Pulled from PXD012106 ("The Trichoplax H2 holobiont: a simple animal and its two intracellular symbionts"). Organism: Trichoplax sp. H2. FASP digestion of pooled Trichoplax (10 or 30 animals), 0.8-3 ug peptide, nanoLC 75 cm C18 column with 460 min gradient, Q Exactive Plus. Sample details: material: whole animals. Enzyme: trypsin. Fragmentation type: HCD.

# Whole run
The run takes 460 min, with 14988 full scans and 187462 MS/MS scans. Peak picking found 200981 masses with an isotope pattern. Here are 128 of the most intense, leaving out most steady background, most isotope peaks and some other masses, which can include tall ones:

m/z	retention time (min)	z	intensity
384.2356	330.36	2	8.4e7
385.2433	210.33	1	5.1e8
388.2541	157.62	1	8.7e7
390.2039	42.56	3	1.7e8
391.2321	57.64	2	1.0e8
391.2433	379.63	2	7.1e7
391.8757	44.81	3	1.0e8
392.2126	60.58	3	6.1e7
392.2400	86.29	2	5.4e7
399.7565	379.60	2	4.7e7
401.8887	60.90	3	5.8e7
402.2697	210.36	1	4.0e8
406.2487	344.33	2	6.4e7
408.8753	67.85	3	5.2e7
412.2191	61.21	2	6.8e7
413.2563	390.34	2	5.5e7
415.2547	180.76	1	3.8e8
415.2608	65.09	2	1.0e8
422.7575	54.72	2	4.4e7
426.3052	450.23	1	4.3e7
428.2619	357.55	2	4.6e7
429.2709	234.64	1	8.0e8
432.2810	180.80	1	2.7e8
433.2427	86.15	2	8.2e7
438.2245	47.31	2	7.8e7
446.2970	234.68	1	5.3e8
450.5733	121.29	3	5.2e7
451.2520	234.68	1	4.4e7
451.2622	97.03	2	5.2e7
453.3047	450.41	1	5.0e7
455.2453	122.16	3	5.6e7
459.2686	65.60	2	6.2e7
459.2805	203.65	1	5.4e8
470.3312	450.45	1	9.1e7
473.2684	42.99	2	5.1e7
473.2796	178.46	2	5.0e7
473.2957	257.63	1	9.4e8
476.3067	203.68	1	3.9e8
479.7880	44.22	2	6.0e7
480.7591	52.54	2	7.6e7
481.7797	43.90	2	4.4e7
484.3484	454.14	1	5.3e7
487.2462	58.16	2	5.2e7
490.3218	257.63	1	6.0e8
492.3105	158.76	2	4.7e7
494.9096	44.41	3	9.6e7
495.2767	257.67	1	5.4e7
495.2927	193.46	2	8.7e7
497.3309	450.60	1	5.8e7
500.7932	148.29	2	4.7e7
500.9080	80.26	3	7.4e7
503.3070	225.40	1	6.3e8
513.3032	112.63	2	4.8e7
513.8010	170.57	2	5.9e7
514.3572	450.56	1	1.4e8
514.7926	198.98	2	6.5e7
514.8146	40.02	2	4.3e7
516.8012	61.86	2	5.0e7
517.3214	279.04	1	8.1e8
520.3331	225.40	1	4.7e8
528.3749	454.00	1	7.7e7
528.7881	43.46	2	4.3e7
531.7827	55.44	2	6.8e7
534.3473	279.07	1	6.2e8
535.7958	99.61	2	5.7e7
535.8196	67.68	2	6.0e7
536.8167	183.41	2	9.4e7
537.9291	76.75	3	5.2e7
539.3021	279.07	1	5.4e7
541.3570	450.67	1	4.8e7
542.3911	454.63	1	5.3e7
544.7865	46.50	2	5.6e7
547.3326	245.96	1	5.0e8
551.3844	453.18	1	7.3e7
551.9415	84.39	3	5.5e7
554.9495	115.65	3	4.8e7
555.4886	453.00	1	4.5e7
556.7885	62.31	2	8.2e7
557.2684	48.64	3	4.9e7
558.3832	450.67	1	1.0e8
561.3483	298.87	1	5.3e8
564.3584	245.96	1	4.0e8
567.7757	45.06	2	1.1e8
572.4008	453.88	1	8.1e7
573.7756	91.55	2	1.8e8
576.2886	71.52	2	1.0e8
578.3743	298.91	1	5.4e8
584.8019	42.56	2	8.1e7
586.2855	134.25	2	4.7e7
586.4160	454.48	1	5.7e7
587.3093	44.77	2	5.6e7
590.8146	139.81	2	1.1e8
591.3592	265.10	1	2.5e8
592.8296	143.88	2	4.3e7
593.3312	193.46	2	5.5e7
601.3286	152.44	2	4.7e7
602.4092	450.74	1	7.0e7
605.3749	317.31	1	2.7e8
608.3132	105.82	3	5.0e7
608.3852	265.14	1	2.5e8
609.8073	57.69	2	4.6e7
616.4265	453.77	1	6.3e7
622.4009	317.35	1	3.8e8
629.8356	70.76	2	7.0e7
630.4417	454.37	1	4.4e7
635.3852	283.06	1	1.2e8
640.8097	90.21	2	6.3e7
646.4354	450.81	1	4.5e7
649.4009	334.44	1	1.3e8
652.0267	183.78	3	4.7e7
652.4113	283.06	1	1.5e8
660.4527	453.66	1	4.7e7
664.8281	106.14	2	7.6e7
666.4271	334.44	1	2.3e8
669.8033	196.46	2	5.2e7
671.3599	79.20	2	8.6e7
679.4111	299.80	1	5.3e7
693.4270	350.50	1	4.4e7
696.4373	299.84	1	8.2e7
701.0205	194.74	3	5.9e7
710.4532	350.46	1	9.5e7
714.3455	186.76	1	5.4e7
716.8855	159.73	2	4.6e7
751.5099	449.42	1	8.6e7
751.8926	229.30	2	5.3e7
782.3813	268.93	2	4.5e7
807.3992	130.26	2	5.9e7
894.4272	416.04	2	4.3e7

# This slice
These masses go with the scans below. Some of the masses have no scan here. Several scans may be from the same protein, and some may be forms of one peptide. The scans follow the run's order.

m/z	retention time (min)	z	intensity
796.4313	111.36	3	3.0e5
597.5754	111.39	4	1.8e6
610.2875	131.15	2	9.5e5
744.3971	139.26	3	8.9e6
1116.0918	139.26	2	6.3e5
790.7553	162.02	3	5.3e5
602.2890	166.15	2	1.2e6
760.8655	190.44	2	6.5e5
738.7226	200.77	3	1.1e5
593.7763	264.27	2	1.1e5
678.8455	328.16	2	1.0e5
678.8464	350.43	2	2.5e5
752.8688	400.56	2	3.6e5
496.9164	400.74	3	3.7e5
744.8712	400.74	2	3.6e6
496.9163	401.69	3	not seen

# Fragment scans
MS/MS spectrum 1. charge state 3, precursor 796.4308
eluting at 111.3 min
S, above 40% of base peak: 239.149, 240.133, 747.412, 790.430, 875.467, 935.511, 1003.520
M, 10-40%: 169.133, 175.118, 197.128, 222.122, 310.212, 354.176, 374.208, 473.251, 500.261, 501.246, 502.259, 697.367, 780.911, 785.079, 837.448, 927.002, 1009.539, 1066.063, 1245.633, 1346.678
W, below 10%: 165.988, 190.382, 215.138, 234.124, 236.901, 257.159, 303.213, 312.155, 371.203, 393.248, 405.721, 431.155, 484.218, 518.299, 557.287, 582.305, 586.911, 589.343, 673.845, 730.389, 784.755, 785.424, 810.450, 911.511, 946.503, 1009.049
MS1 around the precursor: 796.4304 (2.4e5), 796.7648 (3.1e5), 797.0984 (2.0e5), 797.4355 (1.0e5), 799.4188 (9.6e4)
Sequence: QKNFPVITITNQGAQGTASQKR
Reliability: 99%
Competing matches: -
Marked peaks: y1 = 175.118; y2 = 303.213; y4 = 518.299; y5 = 589.343; y7 = 747.412; y7^2+ = 374.208; y8 = 875.467; y9 = 946.503; y10 = 1003.520; y10^2+ = 502.259; y12 = 1245.633; y13 = 1346.678; y13^2+ = 673.845; y14^2+ = 730.389; y15^2+ = 780.911; y16^2+ = 837.448; y19^2+ = 1009.049; y20^2+ = 1066.063; b2 = 257.159; b3 = 371.203; b18^2+ = 935.511; y11-H2O^2+ = 557.287; y18-NH3^2+ = 927.002; b2-H2O = 239.149; b2-NH3 = 240.133; b3-NH3 = 354.176; b4-H2O = 500.261; b4-NH3 = 501.246; b6-NH3 = 697.367; b7-NH3 = 810.450; b8-NH3 = 911.511; precursor-H2O^3+ = 790.430; int(PV-CO) = 169.133; int(PV) = 197.128; int(IT) = 215.138; int(PVI) = 310.212

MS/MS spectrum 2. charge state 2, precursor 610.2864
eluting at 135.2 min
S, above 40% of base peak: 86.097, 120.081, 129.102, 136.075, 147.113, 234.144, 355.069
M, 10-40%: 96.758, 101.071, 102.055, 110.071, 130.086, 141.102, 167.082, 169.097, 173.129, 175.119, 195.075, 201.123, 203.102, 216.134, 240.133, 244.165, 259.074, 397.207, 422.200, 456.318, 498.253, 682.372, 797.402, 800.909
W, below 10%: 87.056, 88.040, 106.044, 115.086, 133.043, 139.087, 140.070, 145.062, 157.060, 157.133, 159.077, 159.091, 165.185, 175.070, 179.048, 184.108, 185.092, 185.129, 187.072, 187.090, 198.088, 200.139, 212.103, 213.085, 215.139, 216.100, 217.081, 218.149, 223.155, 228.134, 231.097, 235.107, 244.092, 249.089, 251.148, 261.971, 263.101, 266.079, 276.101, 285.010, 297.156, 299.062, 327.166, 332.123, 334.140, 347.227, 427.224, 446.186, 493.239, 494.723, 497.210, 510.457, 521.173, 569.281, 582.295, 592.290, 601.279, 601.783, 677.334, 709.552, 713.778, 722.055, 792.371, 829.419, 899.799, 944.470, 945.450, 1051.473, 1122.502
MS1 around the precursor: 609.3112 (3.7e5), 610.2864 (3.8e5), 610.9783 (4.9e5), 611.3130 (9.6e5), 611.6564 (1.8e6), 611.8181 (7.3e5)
Sequence: QM[Oxidation]FDAITYSK
Reliability: 99%
Competing matches: -
Marked peaks: y1 = 147.113; y2 = 234.144; y3 = 397.207; y4 = 498.253; y6 = 682.372; y7 = 797.402; y8 = 944.470; b2 = 276.101; y1-H2O = 129.102; y1-NH3 = 130.086; y2-H2O = 216.134; b2-CH4SO = 212.103; b2-NH3 = 259.074; b4-NH3 = 521.173; a1 = 101.071; precursor-H2O^2+ = 601.279; int(FDA) = 334.140; immonium L/I = 86.097; immonium D = 88.040; immonium F = 120.081; immonium Y = 136.075; precursor-H2O^2+ 13C = 601.783

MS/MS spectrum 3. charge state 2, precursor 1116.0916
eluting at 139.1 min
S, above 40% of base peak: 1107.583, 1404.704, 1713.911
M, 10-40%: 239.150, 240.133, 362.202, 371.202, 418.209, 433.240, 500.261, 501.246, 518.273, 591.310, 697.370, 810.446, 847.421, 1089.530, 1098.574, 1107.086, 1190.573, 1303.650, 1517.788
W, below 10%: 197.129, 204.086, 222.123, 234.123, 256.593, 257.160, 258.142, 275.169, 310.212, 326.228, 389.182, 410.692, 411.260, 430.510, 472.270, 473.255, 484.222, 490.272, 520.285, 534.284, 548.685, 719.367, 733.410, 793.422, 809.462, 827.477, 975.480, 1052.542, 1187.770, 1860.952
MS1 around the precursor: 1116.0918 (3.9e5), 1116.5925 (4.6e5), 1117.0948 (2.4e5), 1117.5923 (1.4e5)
Relative to scan 1, the neutral mass is about 156.10 Da lighter. Shared peaks include scan 1's b2 and b3. Moved by the same mass: that scan's y4 to 362.202 (y3 here), y5 to 433.240 (y4 here), y7 to 591.310 (y6 here), y8 to 719.367 (y7 here), y10 to 847.421 (y9 here).
Sequence: QKNFPVITITNQGAQGTASQK
Reliability: 99%
Competing matches: -
Marked peaks: y2 = 275.169; y3 = 362.202; y4 = 433.240; y5 = 534.284; y6 = 591.310; y7 = 719.367; y9 = 847.421; y10 = 975.480; y11 = 1089.530; y12 = 1190.573; y13 = 1303.650; y14 = 1404.704; y15 = 1517.788; y17 = 1713.911; y18 = 1860.952; b2 = 257.160; b3 = 371.202; b4 = 518.273; b7 = 827.477; y2-NH3 = 258.142; b2-H2O = 239.150; b2-NH3 = 240.133; b4-H2O = 500.261; b4-NH3 = 501.246; b6-NH3 = 697.370; b7-H2O = 809.462; b7-NH3 = 810.446; a4 = 490.272; precursor-H2O^2+ = 1107.086; precursor-NH3^2+ = 1107.583; int(PV) = 197.129; int(PVI) = 310.212; int(PVIT) = 411.260

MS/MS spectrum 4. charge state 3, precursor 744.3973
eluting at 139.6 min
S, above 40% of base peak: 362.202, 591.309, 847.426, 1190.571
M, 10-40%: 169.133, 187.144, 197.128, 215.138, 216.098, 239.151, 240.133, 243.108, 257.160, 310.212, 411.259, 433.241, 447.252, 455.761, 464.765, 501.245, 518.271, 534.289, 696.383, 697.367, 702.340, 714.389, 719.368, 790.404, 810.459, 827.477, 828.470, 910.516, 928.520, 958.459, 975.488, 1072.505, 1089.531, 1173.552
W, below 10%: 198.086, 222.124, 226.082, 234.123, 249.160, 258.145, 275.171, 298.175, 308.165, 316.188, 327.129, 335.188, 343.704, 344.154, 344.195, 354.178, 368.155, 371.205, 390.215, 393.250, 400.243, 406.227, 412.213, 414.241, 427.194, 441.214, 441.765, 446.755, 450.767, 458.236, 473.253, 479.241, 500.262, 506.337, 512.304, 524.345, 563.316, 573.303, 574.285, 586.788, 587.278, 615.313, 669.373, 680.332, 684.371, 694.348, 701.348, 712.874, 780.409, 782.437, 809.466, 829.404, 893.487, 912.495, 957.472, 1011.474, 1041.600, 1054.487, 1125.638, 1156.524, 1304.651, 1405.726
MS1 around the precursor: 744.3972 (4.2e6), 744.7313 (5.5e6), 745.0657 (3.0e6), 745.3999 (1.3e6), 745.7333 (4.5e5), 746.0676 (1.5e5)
The same neutral mass as scan 3, at another charge and at about the same time. The peaks in common include scan 3's y4, y5, y6, y7, y9, y10, y11 and y12.
Sequence: QKNFPVITITNQGAQGTASQK
Reliability: 99%
Competing matches: -
Marked peaks: y2 = 275.171; y3 = 362.202; y4 = 433.241; y5 = 534.289; y6 = 591.309; y7 = 719.368; y8 = 790.404; y9 = 847.426; y10 = 975.488; y11 = 1089.531; y12 = 1190.571; b2 = 257.160; b3 = 371.205; b4 = 518.271; b5^2+ = 308.165; b6 = 714.389; b7 = 827.477; b7^2+ = 414.241; b8 = 928.520; b8^2+ = 464.765; b9 = 1041.600; y2-NH3 = 258.145; y3-H2O = 344.195; y6-H2O = 573.303; y6-NH3 = 574.285; y7-H2O = 701.348; y7-NH3 = 702.340; y9-H2O = 829.404; y10-H2O = 957.472; y10-NH3 = 958.459; y10-H2O^2+ = 479.241; y11-NH3 = 1072.505; y12-NH3 = 1173.552; y12-H2O^2+ = 586.788; y12-NH3^2+ = 587.278; y14-NH3^2+ = 694.348; b2-H2O = 239.151; b2-NH3 = 240.133; b3-NH3 = 354.178; b4-H2O = 500.262; b4-NH3 = 501.245; b6-H2O = 696.383; b6-NH3 = 697.367; b7-H2O = 809.466; b7-NH3 = 810.459; b8-H2O = 910.516; b8-H2O^2+ = 455.761; b9-H2O^2+ = 512.304; b10-NH3 = 1125.638; b10-NH3^2+ = 563.316; b12-NH3^2+ = 684.371; b13-NH3^2+ = 712.874; int(PV-CO) = 169.133; int(IT-CO) = 187.144; int(PV) = 197.128; int(TN-H2O) = 198.086; int(IT) = 215.138; int(TN) = 216.098; int(NQ) = 243.108; int(TIT-H2O) = 298.175; int(PVI) = 310.212; int(TIT) = 316.188; int(TNQ) = 344.154; int(KNF) = 390.215; int(PVIT) = 411.259; int(NFPV) = 458.236; int(PVITI) = 524.345

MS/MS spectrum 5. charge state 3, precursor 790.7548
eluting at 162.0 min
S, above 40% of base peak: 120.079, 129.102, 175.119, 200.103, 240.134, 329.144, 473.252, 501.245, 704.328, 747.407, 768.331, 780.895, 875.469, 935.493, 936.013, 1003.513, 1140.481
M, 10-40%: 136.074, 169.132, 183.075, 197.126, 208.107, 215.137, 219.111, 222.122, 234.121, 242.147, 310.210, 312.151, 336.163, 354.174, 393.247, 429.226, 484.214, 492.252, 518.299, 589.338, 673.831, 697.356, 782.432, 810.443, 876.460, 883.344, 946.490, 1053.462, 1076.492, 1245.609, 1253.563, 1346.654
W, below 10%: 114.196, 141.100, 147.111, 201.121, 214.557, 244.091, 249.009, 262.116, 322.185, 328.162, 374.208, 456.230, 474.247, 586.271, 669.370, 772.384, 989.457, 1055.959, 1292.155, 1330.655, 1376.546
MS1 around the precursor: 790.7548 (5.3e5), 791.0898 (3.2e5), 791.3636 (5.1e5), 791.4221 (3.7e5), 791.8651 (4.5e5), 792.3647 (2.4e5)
Against scan 1, the neutral mass is about 17.03 Da lighter. The peaks in common include that scan's y7^2+, y8, y9, y10, y12, y13, y13^2+ and y15^2+. Shifted by that mass: that scan's b2 to 240.134, b3 to 354.174.
Sequence: [Gln->pyro-Glu]-QKNFPVITITNQGAQGTASQKR
Reliability: 99%
Competing matches: -
Marked peaks: y1 = 175.119; y4 = 518.299; y5 = 589.338; y7 = 747.407; y7^2+ = 374.208; y8 = 875.469; y9 = 946.490; y10 = 1003.513; y12 = 1245.609; y13 = 1346.654; y13^2+ = 673.831; y15^2+ = 780.895; y18^2+ = 935.493; b2 = 240.134; b3 = 354.174; b4 = 501.245; b6 = 697.356; b7 = 810.443; y8-H2O^2+ = 429.226; y15-NH3^2+ = 772.384; b2-H2O = 222.122; b3-H2O = 336.163; b4-NH3 = 484.214; a6 = 669.370; int(PV-CO) = 169.132; int(PV) = 197.126; int(IT) = 215.137; int(NF-CO) = 234.121; int(NF) = 262.116; int(PVI) = 310.210; immonium F = 120.079
Another precursor seems to contribute: AQEISGLDPDYAM[Oxidation]R (2+, m/z 791.36): b2 = 200.103; b3 = 329.144; y6 = 768.331; y9 = 1053.462; y10 = 1140.481; y11 = 1253.563

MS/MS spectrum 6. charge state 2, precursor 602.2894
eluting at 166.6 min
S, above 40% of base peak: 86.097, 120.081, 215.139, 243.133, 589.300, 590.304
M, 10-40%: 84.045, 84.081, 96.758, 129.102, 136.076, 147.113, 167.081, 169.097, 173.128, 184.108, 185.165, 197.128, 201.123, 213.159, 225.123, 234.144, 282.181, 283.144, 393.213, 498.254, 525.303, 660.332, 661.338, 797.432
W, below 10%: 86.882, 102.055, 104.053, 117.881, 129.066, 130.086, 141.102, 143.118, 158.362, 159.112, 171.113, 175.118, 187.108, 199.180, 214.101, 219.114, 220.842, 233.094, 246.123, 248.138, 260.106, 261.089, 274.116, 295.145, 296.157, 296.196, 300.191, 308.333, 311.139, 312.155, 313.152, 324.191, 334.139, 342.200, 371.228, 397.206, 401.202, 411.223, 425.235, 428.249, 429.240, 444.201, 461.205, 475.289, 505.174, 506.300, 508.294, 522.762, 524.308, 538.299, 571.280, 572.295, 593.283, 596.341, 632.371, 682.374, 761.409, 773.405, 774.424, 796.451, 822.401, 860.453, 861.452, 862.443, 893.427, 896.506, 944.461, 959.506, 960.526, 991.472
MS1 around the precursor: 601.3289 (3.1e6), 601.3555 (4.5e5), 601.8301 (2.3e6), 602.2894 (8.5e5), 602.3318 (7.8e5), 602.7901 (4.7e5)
Against scan 2, this peptide measures about 15.99 Da lighter. The peaks in common include that scan's y1, y2, y3, y4, y6 and y8. Shifted by that mass: scan 2's b2 to 260.106.
Sequence: QMFDAITYSK
Reliability: 99%
Competing matches: -
Marked peaks: y1 = 147.113; y2 = 234.144; y3 = 397.206; y4 = 498.254; y6 = 682.374; y8 = 944.461; b2 = 260.106; y1-H2O = 129.102; y1-NH3 = 130.086; b4-NH3 = 505.174; precursor-H2O^2+ = 593.283; int(FDA) = 334.139; int(DAIT) = 401.202; immonium Q-NH3 = 84.045; immonium K-NH3 = 84.081; immonium L/I = 86.097; immonium M = 104.053; immonium F = 120.081; immonium Y = 136.076
Another precursor seems to contribute: EIVSLAPPTM[Oxidation]K (2+, m/z 601.33): b2 = 243.133; b3 = 342.200; y5 = 589.300; y6 = 660.332; y8 = 860.453

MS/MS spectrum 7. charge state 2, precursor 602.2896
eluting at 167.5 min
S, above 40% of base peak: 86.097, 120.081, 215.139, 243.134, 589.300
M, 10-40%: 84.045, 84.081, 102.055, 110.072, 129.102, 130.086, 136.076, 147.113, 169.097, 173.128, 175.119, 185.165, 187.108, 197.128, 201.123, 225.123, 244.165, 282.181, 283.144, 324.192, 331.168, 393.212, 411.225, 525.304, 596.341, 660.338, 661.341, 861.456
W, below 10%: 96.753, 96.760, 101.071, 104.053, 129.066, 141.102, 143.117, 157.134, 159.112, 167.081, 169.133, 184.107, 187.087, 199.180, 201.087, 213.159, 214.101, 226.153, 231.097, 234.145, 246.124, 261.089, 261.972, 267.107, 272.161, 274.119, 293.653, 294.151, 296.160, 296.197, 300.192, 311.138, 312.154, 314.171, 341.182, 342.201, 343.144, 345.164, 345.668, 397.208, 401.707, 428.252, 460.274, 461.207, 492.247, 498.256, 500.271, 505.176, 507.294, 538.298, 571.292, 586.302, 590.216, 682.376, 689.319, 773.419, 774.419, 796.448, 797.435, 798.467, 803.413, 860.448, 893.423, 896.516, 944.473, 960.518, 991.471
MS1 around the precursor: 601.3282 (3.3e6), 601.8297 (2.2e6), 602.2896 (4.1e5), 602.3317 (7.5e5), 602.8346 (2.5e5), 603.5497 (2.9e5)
Same precursor as scan 6. Recurring here: scan 6's y1, y2, y3, y4, y6 and y8.
Sequence: QMFDAITYSK
Reliability: 99%
Competing matches: -
Marked peaks: y1 = 147.113; y2 = 234.145; y3 = 397.208; y4 = 498.256; y6 = 682.376; y8 = 944.473; y1-H2O = 129.102; y1-NH3 = 130.086; b4-NH3 = 505.176; a1 = 101.071; immonium Q-NH3 = 84.045; immonium K-NH3 = 84.081; immonium L/I = 86.097; immonium M = 104.053; immonium F = 120.081; immonium Y = 136.076
Another precursor seems to contribute: EIVSLAPPTM[Oxidation]K (2+, m/z 601.33): b2 = 243.134; y2 = 294.151; b3 = 342.201; y4 = 492.247; y5 = 589.300; y6 = 660.338; y7 = 773.419

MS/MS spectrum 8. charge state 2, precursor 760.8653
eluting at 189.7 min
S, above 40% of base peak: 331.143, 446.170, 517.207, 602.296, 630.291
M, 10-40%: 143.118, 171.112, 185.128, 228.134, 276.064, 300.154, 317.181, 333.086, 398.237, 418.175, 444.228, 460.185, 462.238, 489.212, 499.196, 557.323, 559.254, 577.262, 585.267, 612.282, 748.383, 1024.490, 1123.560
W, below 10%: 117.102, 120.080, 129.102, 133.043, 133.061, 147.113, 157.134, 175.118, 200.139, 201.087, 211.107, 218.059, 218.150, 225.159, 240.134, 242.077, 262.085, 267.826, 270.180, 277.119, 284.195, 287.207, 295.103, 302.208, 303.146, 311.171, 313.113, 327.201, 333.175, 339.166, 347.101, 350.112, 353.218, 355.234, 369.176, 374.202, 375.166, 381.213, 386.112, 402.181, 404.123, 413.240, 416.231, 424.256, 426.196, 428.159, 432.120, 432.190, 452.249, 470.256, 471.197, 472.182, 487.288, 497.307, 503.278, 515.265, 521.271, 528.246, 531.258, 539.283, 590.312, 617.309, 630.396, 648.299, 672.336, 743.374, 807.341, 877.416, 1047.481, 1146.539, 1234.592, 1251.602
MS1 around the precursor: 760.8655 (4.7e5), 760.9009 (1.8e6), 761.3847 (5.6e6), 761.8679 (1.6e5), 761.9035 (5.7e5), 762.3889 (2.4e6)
Sequence: INM[Oxidation]VEVM[Oxidation]DPWVR
Reliability: 90%
Competing matches: -
Marked peaks: y1 = 175.118; y4 = 557.323; y5 = 672.336; y8 = 1047.481; y9 = 1146.539; b2 = 228.134; b3 = 375.166; b2-NH3 = 211.107; b3-CH4SO = 311.171; b5-H2O = 585.267; a2 = 200.139
Another precursor seems to contribute: AVVQVFEGTSGIDAK (2+, m/z 760.90): y1 = 147.113; b2 = 171.112; y2 = 218.150; b3 = 270.180; y3 = 333.175; b4 = 398.237; b5 = 497.307; y5 = 503.278; y6 = 590.312; y9 = 877.416; y10 = 1024.490; y11 = 1123.560

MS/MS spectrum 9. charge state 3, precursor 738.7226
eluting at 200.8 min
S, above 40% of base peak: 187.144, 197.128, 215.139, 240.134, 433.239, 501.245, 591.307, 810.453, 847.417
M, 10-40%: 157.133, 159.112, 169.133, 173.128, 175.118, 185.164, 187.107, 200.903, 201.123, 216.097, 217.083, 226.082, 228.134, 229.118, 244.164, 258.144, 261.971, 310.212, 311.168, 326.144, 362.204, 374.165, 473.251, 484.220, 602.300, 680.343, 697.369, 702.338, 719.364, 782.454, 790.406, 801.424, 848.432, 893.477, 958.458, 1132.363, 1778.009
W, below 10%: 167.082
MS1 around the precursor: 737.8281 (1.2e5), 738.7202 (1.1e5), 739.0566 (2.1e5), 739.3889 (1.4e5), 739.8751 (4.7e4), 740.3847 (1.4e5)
Against scan 3, the neutral mass is about 17.02 Da lighter. The peaks in common include that scan's y3, y4, y6, y7 and y9. Moved by the same mass: scan 3's b2 to 240.134, b4 to 501.245, b7 to 810.453.
Sequence: [Gln->pyro-Glu]-QKNFPVITITNQGAQGTASQK
Reliability: 99%
Competing matches: -
Marked peaks: y3 = 362.204; y4 = 433.239; y6 = 591.307; y7 = 719.364; y8 = 790.406; y9 = 847.417; b2 = 240.134; b4 = 501.245; b6 = 697.369; b7 = 810.453; y2-NH3 = 258.144; y7-NH3 = 702.338; y10-NH3 = 958.458; b4-NH3 = 484.220; b6-NH3 = 680.343; b8-H2O = 893.477; a4 = 473.251; a7 = 782.454; int(PV-CO) = 169.133; int(IT-CO) = 187.144; int(PV) = 197.128; int(IT) = 215.139; int(TN) = 216.097; int(PVI) = 310.212

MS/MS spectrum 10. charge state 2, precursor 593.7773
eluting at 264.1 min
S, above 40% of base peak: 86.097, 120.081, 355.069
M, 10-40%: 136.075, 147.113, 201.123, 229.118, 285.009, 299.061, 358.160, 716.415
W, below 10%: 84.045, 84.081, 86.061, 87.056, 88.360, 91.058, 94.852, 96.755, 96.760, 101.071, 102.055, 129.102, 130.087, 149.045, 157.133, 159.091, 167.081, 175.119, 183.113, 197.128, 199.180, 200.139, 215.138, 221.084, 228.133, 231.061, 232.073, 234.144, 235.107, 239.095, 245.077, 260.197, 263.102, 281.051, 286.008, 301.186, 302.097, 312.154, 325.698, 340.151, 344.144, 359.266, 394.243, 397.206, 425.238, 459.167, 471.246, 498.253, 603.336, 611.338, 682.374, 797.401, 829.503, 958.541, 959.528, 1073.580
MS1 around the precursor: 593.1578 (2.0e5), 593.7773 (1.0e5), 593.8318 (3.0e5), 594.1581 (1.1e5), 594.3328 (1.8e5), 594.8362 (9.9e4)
Against scan 6, the neutral mass is about 17.02 Da lighter. The peaks in common include scan 6's y1, y2, y3, y4 and y6.
Sequence: [Gln->pyro-Glu]-QMFDAITYSK
Reliability: 99%
Competing matches: -
Marked peaks: y1 = 147.113; y2 = 234.144; y3 = 397.206; y4 = 498.253; y5 = 611.338; y6 = 682.374; y7 = 797.401; y1-H2O = 129.102; y1-NH3 = 130.087; a1 = 84.045; immonium K-NH3 = 84.081; immonium L/I = 86.097; immonium Q = 101.071; immonium F = 120.081; immonium Y = 136.075
Another precursor seems to contribute: IDELLDEVLK (2+, m/z 593.83): b2 = 229.118; y2 = 260.197; b3 = 358.160; y3 = 359.266; b4 = 471.246; y5 = 603.336; y6 = 716.415; y7 = 829.503; y8 = 958.541

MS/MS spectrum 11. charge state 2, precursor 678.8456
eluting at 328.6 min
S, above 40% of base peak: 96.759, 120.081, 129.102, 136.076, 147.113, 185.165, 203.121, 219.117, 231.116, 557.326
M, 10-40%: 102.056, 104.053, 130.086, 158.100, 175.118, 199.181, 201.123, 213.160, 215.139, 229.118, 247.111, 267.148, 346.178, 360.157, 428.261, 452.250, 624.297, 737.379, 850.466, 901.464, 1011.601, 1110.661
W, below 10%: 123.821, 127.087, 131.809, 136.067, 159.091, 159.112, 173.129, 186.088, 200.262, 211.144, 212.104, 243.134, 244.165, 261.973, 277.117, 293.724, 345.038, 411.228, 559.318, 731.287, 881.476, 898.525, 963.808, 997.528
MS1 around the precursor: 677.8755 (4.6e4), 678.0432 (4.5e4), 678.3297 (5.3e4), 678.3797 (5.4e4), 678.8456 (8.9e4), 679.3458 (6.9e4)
Sequence: MVEFILGDTGFK
Reliability: 99%
Competing matches: -
Marked peaks: y1 = 147.113; y4 = 452.250; y6 = 624.297; y7 = 737.379; y8 = 850.466; y9 = 997.528; b2 = 231.116; b3 = 360.157; y1-H2O = 129.102; y1-NH3 = 130.086; a2 = 203.121; immonium E = 102.056; immonium M = 104.053; immonium F = 120.081

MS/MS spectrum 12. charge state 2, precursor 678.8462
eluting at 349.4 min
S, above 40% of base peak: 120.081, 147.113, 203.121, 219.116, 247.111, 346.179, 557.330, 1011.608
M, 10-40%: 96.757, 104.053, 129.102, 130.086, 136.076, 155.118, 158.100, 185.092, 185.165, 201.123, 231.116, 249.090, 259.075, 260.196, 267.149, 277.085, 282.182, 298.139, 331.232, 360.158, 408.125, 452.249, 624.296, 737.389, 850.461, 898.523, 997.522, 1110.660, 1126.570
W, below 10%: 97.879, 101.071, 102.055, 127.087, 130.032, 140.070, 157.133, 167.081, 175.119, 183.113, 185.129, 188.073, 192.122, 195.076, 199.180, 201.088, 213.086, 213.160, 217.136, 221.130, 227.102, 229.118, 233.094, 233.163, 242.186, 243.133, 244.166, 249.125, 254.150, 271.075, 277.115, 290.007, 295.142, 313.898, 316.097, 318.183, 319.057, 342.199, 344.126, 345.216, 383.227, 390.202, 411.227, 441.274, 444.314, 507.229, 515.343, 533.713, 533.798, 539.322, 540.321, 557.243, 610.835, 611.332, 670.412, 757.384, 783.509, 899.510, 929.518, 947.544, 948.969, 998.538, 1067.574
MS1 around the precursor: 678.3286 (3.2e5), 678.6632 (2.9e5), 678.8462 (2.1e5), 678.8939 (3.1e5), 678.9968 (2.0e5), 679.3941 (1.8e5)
The same precursor as scan 11, but 21 min later. The peaks in common include that scan's b2, b3, y1, y4, y6, y7, y8 and y9.
Sequence: MVEFILGDTGFK
Reliability: 99%
Competing matches: -
Marked peaks: y1 = 147.113; y4 = 452.249; y6 = 624.296; y7 = 737.389; y8 = 850.461; y9 = 997.522; y10 = 1126.570; b2 = 231.116; b3 = 360.158; b4 = 507.229; y1-H2O = 129.102; y1-NH3 = 130.086; a2 = 203.121; int(EFI) = 390.202; immonium E = 102.055; immonium M = 104.053; immonium F = 120.081
Another precursor seems to contribute: M[Oxidation]VVLDLIPEAIK (2+, m/z 678.89): b2 = 247.111; y2 = 260.196; y3 = 331.232; b3 = 346.179; y5 = 557.330; y6 = 670.412; y8 = 898.523; y9 = 1011.608

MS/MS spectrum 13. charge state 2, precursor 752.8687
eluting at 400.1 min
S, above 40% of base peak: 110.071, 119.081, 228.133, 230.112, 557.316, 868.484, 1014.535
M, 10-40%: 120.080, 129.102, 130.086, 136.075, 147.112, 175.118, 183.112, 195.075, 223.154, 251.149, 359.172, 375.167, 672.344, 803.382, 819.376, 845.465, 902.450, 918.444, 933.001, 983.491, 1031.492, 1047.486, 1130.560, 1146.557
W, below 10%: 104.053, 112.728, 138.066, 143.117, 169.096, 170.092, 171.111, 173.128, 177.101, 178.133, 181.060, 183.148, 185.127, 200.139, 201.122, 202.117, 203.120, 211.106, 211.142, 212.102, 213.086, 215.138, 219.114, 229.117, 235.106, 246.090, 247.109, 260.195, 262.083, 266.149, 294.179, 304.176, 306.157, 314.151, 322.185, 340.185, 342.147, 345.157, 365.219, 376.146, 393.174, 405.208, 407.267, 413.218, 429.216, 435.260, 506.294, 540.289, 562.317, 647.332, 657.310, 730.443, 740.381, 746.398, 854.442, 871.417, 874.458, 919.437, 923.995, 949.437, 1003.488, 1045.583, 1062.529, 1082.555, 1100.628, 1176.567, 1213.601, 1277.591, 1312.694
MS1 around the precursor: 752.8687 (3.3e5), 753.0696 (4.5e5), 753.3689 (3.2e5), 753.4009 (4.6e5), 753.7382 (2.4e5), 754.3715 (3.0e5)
Against scan 8, the neutral mass is about 15.99 Da lighter. Recurring here: that scan's b2, y1, y4, y5, y8 and y9. Shifted by that mass: scan 8's b3 to 359.172.
Sequence: INMVEVM[Oxidation]DPWVR
Reliability: 85%
Competing matches: INM[Oxidation]VEVMDPWVR [15%]
The site of the modification is ambiguous.
Marked peaks, taking the likeliest candidate: y1 = 175.118; y4 = 557.316; y5 = 672.344; y6 = 819.376; y7 = 918.444; y8 = 1047.486; y9 = 1146.557; y10 = 1277.591; b2 = 228.133; b3 = 359.172; y4-NH3 = 540.289; y7-CH4SO = 854.442; y8-CH4SO = 983.491; y9-CH4SO = 1082.555; y10-CH4SO = 1213.601; b2-NH3 = 211.106; b3-NH3 = 342.147; a2 = 200.139; int(NMV) = 345.157; immonium M = 104.053
Another precursor seems to contribute: HLAYLTAATHNLEEESNTLK (3+, m/z 752.38): y1 = 147.112; b2 = 251.149; y2 = 260.195; b3 = 322.185; y5 = 562.317; y8 = 949.437; y9 = 1062.529; y10 = 1176.567

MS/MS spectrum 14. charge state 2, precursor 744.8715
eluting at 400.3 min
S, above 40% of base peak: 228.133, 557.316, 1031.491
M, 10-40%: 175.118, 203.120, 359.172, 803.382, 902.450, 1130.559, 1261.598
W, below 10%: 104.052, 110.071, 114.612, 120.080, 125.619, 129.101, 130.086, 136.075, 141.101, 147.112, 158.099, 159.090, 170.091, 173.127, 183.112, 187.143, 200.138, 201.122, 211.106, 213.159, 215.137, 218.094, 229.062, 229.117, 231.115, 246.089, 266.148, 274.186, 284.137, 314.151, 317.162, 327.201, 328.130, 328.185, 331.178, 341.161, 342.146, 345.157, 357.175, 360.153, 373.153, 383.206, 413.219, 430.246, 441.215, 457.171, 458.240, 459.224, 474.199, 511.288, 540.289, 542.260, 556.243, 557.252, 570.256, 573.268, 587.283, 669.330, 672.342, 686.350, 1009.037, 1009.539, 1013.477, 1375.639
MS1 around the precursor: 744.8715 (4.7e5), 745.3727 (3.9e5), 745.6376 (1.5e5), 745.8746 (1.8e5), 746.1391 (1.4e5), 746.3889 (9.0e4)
Compared with scan 13, this peptide measures about 15.99 Da lighter. Recurring here: scan 13's b2, b3, y1, y4 and y5. Moved by the same mass: scan 13's y6 to 803.382, y7 to 902.450, y8 to 1031.491, y9 to 1130.559, y10 to 1261.598.
Sequence: INMVEVMDPWVR
Reliability: 99%
Competing matches: -
Marked peaks: y1 = 175.118; y2 = 274.186; y4 = 557.316; y5 = 672.342; y6 = 803.382; y7 = 902.450; y8 = 1031.491; y9 = 1130.559; y10 = 1261.598; y11 = 1375.639; b2 = 228.133; b3 = 359.172; b4 = 458.240; b5 = 587.283; b6 = 686.350; y4-NH3 = 540.289; y8-H2O = 1013.477; b2-NH3 = 211.106; b3-H2O = 341.161; b3-NH3 = 342.146; b4-NH3 = 441.215; b5-NH3 = 570.256; b6-NH3 = 669.330; a2 = 200.138; a3 = 331.178; a4 = 430.246; int(VE-CO) = 201.122; int(MV-CO) = 203.120; int(NM-CO) = 218.094; int(VE) = 229.117; int(MV) = 231.115; int(NM) = 246.089; int(PW) = 284.137; int(VEV) = 328.185; int(NMV) = 345.157; int(PWV) = 383.206; int(MVEV) = 459.224; int(NMVE) = 474.199; immonium M = 104.052; immonium W = 159.090

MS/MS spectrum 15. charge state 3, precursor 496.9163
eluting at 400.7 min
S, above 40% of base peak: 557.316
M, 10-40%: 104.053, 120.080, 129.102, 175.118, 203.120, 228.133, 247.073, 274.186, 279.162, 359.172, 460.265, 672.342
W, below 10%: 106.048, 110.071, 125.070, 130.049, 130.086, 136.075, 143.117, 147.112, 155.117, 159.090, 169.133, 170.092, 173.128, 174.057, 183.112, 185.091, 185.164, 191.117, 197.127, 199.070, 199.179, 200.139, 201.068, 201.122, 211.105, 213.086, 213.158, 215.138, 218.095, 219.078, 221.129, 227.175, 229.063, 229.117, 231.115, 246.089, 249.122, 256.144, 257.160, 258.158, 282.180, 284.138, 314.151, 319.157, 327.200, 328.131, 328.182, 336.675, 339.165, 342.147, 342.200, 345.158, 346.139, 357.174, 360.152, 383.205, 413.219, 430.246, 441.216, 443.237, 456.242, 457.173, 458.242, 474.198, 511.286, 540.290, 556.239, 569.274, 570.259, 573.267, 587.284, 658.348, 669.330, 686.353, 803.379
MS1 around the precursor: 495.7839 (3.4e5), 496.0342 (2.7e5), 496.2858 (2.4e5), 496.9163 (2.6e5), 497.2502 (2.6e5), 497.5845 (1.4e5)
The same neutral mass as scan 14, at another charge and at about the same time. The peaks in common include that scan's b4, b5, b6, y1, y2, y4, y5 and y6.
Sequence: INMVEVMDPWVR
Reliability: 99%
Competing matches: -
Marked peaks: y1 = 175.118; y2 = 274.186; y3 = 460.265; y4 = 557.316; y4^2+ = 279.162; y5 = 672.342; y5^2+ = 336.675; y6 = 803.379; b2 = 228.133; b3 = 359.172; b4 = 458.242; b5 = 587.284; b6 = 686.353; y2-NH3 = 257.160; y3-NH3 = 443.237; y4-NH3 = 540.290; b2-NH3 = 211.105; b3-NH3 = 342.147; b4-NH3 = 441.216; b5-H2O = 569.274; b5-NH3 = 570.259; b6-NH3 = 669.330; a2 = 200.139; a4 = 430.246; int(DP-CO) = 185.091; int(VE-CO) = 201.122; int(MV-CO) = 203.120; int(DP) = 213.086; int(NM-CO) = 218.095; int(MD-CO) = 219.078; int(VE) = 229.117; int(MV) = 231.115; int(NM) = 246.089; int(MD) = 247.073; int(PW-CO) = 256.144; int(PW) = 284.138; int(VEV) = 328.182; int(NMV) = 345.158; int(VMD) = 346.139; int(PWV) = 383.205; int(NMVE) = 474.198; immonium M = 104.053; immonium W = 159.090

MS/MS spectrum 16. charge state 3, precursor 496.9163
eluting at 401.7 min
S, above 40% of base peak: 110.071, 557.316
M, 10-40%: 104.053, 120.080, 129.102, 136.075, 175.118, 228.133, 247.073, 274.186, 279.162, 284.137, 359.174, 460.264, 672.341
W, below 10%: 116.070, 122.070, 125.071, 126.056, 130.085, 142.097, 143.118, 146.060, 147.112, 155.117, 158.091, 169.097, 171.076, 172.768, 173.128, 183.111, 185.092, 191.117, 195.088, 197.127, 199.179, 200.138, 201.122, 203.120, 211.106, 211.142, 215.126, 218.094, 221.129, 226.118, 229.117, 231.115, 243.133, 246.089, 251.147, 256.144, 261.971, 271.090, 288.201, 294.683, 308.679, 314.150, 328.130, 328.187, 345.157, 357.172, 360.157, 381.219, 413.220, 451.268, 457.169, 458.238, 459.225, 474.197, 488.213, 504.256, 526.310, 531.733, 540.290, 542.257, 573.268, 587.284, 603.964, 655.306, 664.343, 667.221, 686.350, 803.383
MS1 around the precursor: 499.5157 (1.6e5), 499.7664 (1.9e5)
Same precursor as scan 15. Recurring here: scan 15's b6, y1, y2, y3, y4, y4^2+, y5 and y6.
Sequence: INMVEVMDPWVR
Reliability: 99%
Competing matches: -
Marked peaks: y1 = 175.118; y2 = 274.186; y3 = 460.264; y4 = 557.316; y4^2+ = 279.162; y5 = 672.341; y6 = 803.383; b2 = 228.133; b3 = 359.174; b4 = 458.238; b5 = 587.284; b6 = 686.350; y1-NH3 = 158.091; y4-NH3 = 540.290; b2-NH3 = 211.106; a2 = 200.138; int(VE-CO) = 201.122; int(MV-CO) = 203.120; int(NM-CO) = 218.094; int(VE) = 229.117; int(MV) = 231.115; int(NM) = 246.089; int(MD) = 247.073; int(PW-CO) = 256.144; int(PW) = 284.137; int(VEV) = 328.187; int(NMV) = 345.157; int(MVE) = 360.157; int(MVEV) = 459.225; int(NMVE) = 474.197; immonium M = 104.053

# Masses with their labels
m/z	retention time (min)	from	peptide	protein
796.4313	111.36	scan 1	QKNFPVITITNQGAQGTASQKR	Aminopeptidase (B3S7T8)
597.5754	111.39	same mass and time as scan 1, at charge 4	QKNFPVITITNQGAQGTASQKR	Aminopeptidase (B3S7T8)
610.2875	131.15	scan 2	QM[Oxidation]FDAITYSK	Aminopeptidase (B3S7T8)
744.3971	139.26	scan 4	QKNFPVITITNQGAQGTASQK	Aminopeptidase (B3S7T8)
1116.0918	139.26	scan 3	QKNFPVITITNQGAQGTASQK	Aminopeptidase (B3S7T8)
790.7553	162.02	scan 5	[Gln->pyro-Glu]-QKNFPVITITNQGAQGTASQKR	Aminopeptidase (B3S7T8)
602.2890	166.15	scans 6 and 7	QMFDAITYSK	Aminopeptidase (B3S7T8)
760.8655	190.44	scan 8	INM[Oxidation]VEVM[Oxidation]DPWVR	Aminopeptidase (B3S7T8)
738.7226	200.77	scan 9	[Gln->pyro-Glu]-QKNFPVITITNQGAQGTASQK	Aminopeptidase (B3S7T8)
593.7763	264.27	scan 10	[Gln->pyro-Glu]-QMFDAITYSK	Aminopeptidase (B3S7T8)
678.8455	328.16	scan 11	MVEFILGDTGFK	Aminopeptidase (B3S7T8)
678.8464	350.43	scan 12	MVEFILGDTGFK	Aminopeptidase (B3S7T8)
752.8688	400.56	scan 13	INMVEVM[Oxidation]DPWVR (site uncertain)	Aminopeptidase (B3S7T8)
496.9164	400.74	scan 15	INMVEVMDPWVR	Aminopeptidase (B3S7T8)
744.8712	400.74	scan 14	INMVEVMDPWVR	Aminopeptidase (B3S7T8)
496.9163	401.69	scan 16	INMVEVMDPWVR	Aminopeptidase (B3S7T8)

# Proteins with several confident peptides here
- Scans 1, 2, 3, 4, 5, 6, 7, 8, 9, 10, 11, 12, 13, 14, 15 and 16: 5 peptides of Aminopeptidase (TRIADDRAFT_36517, B3S7T8, Trichoplax adhaerens). These scans cover residues 387-396, 403-414 and 446-479 of its 874 residues.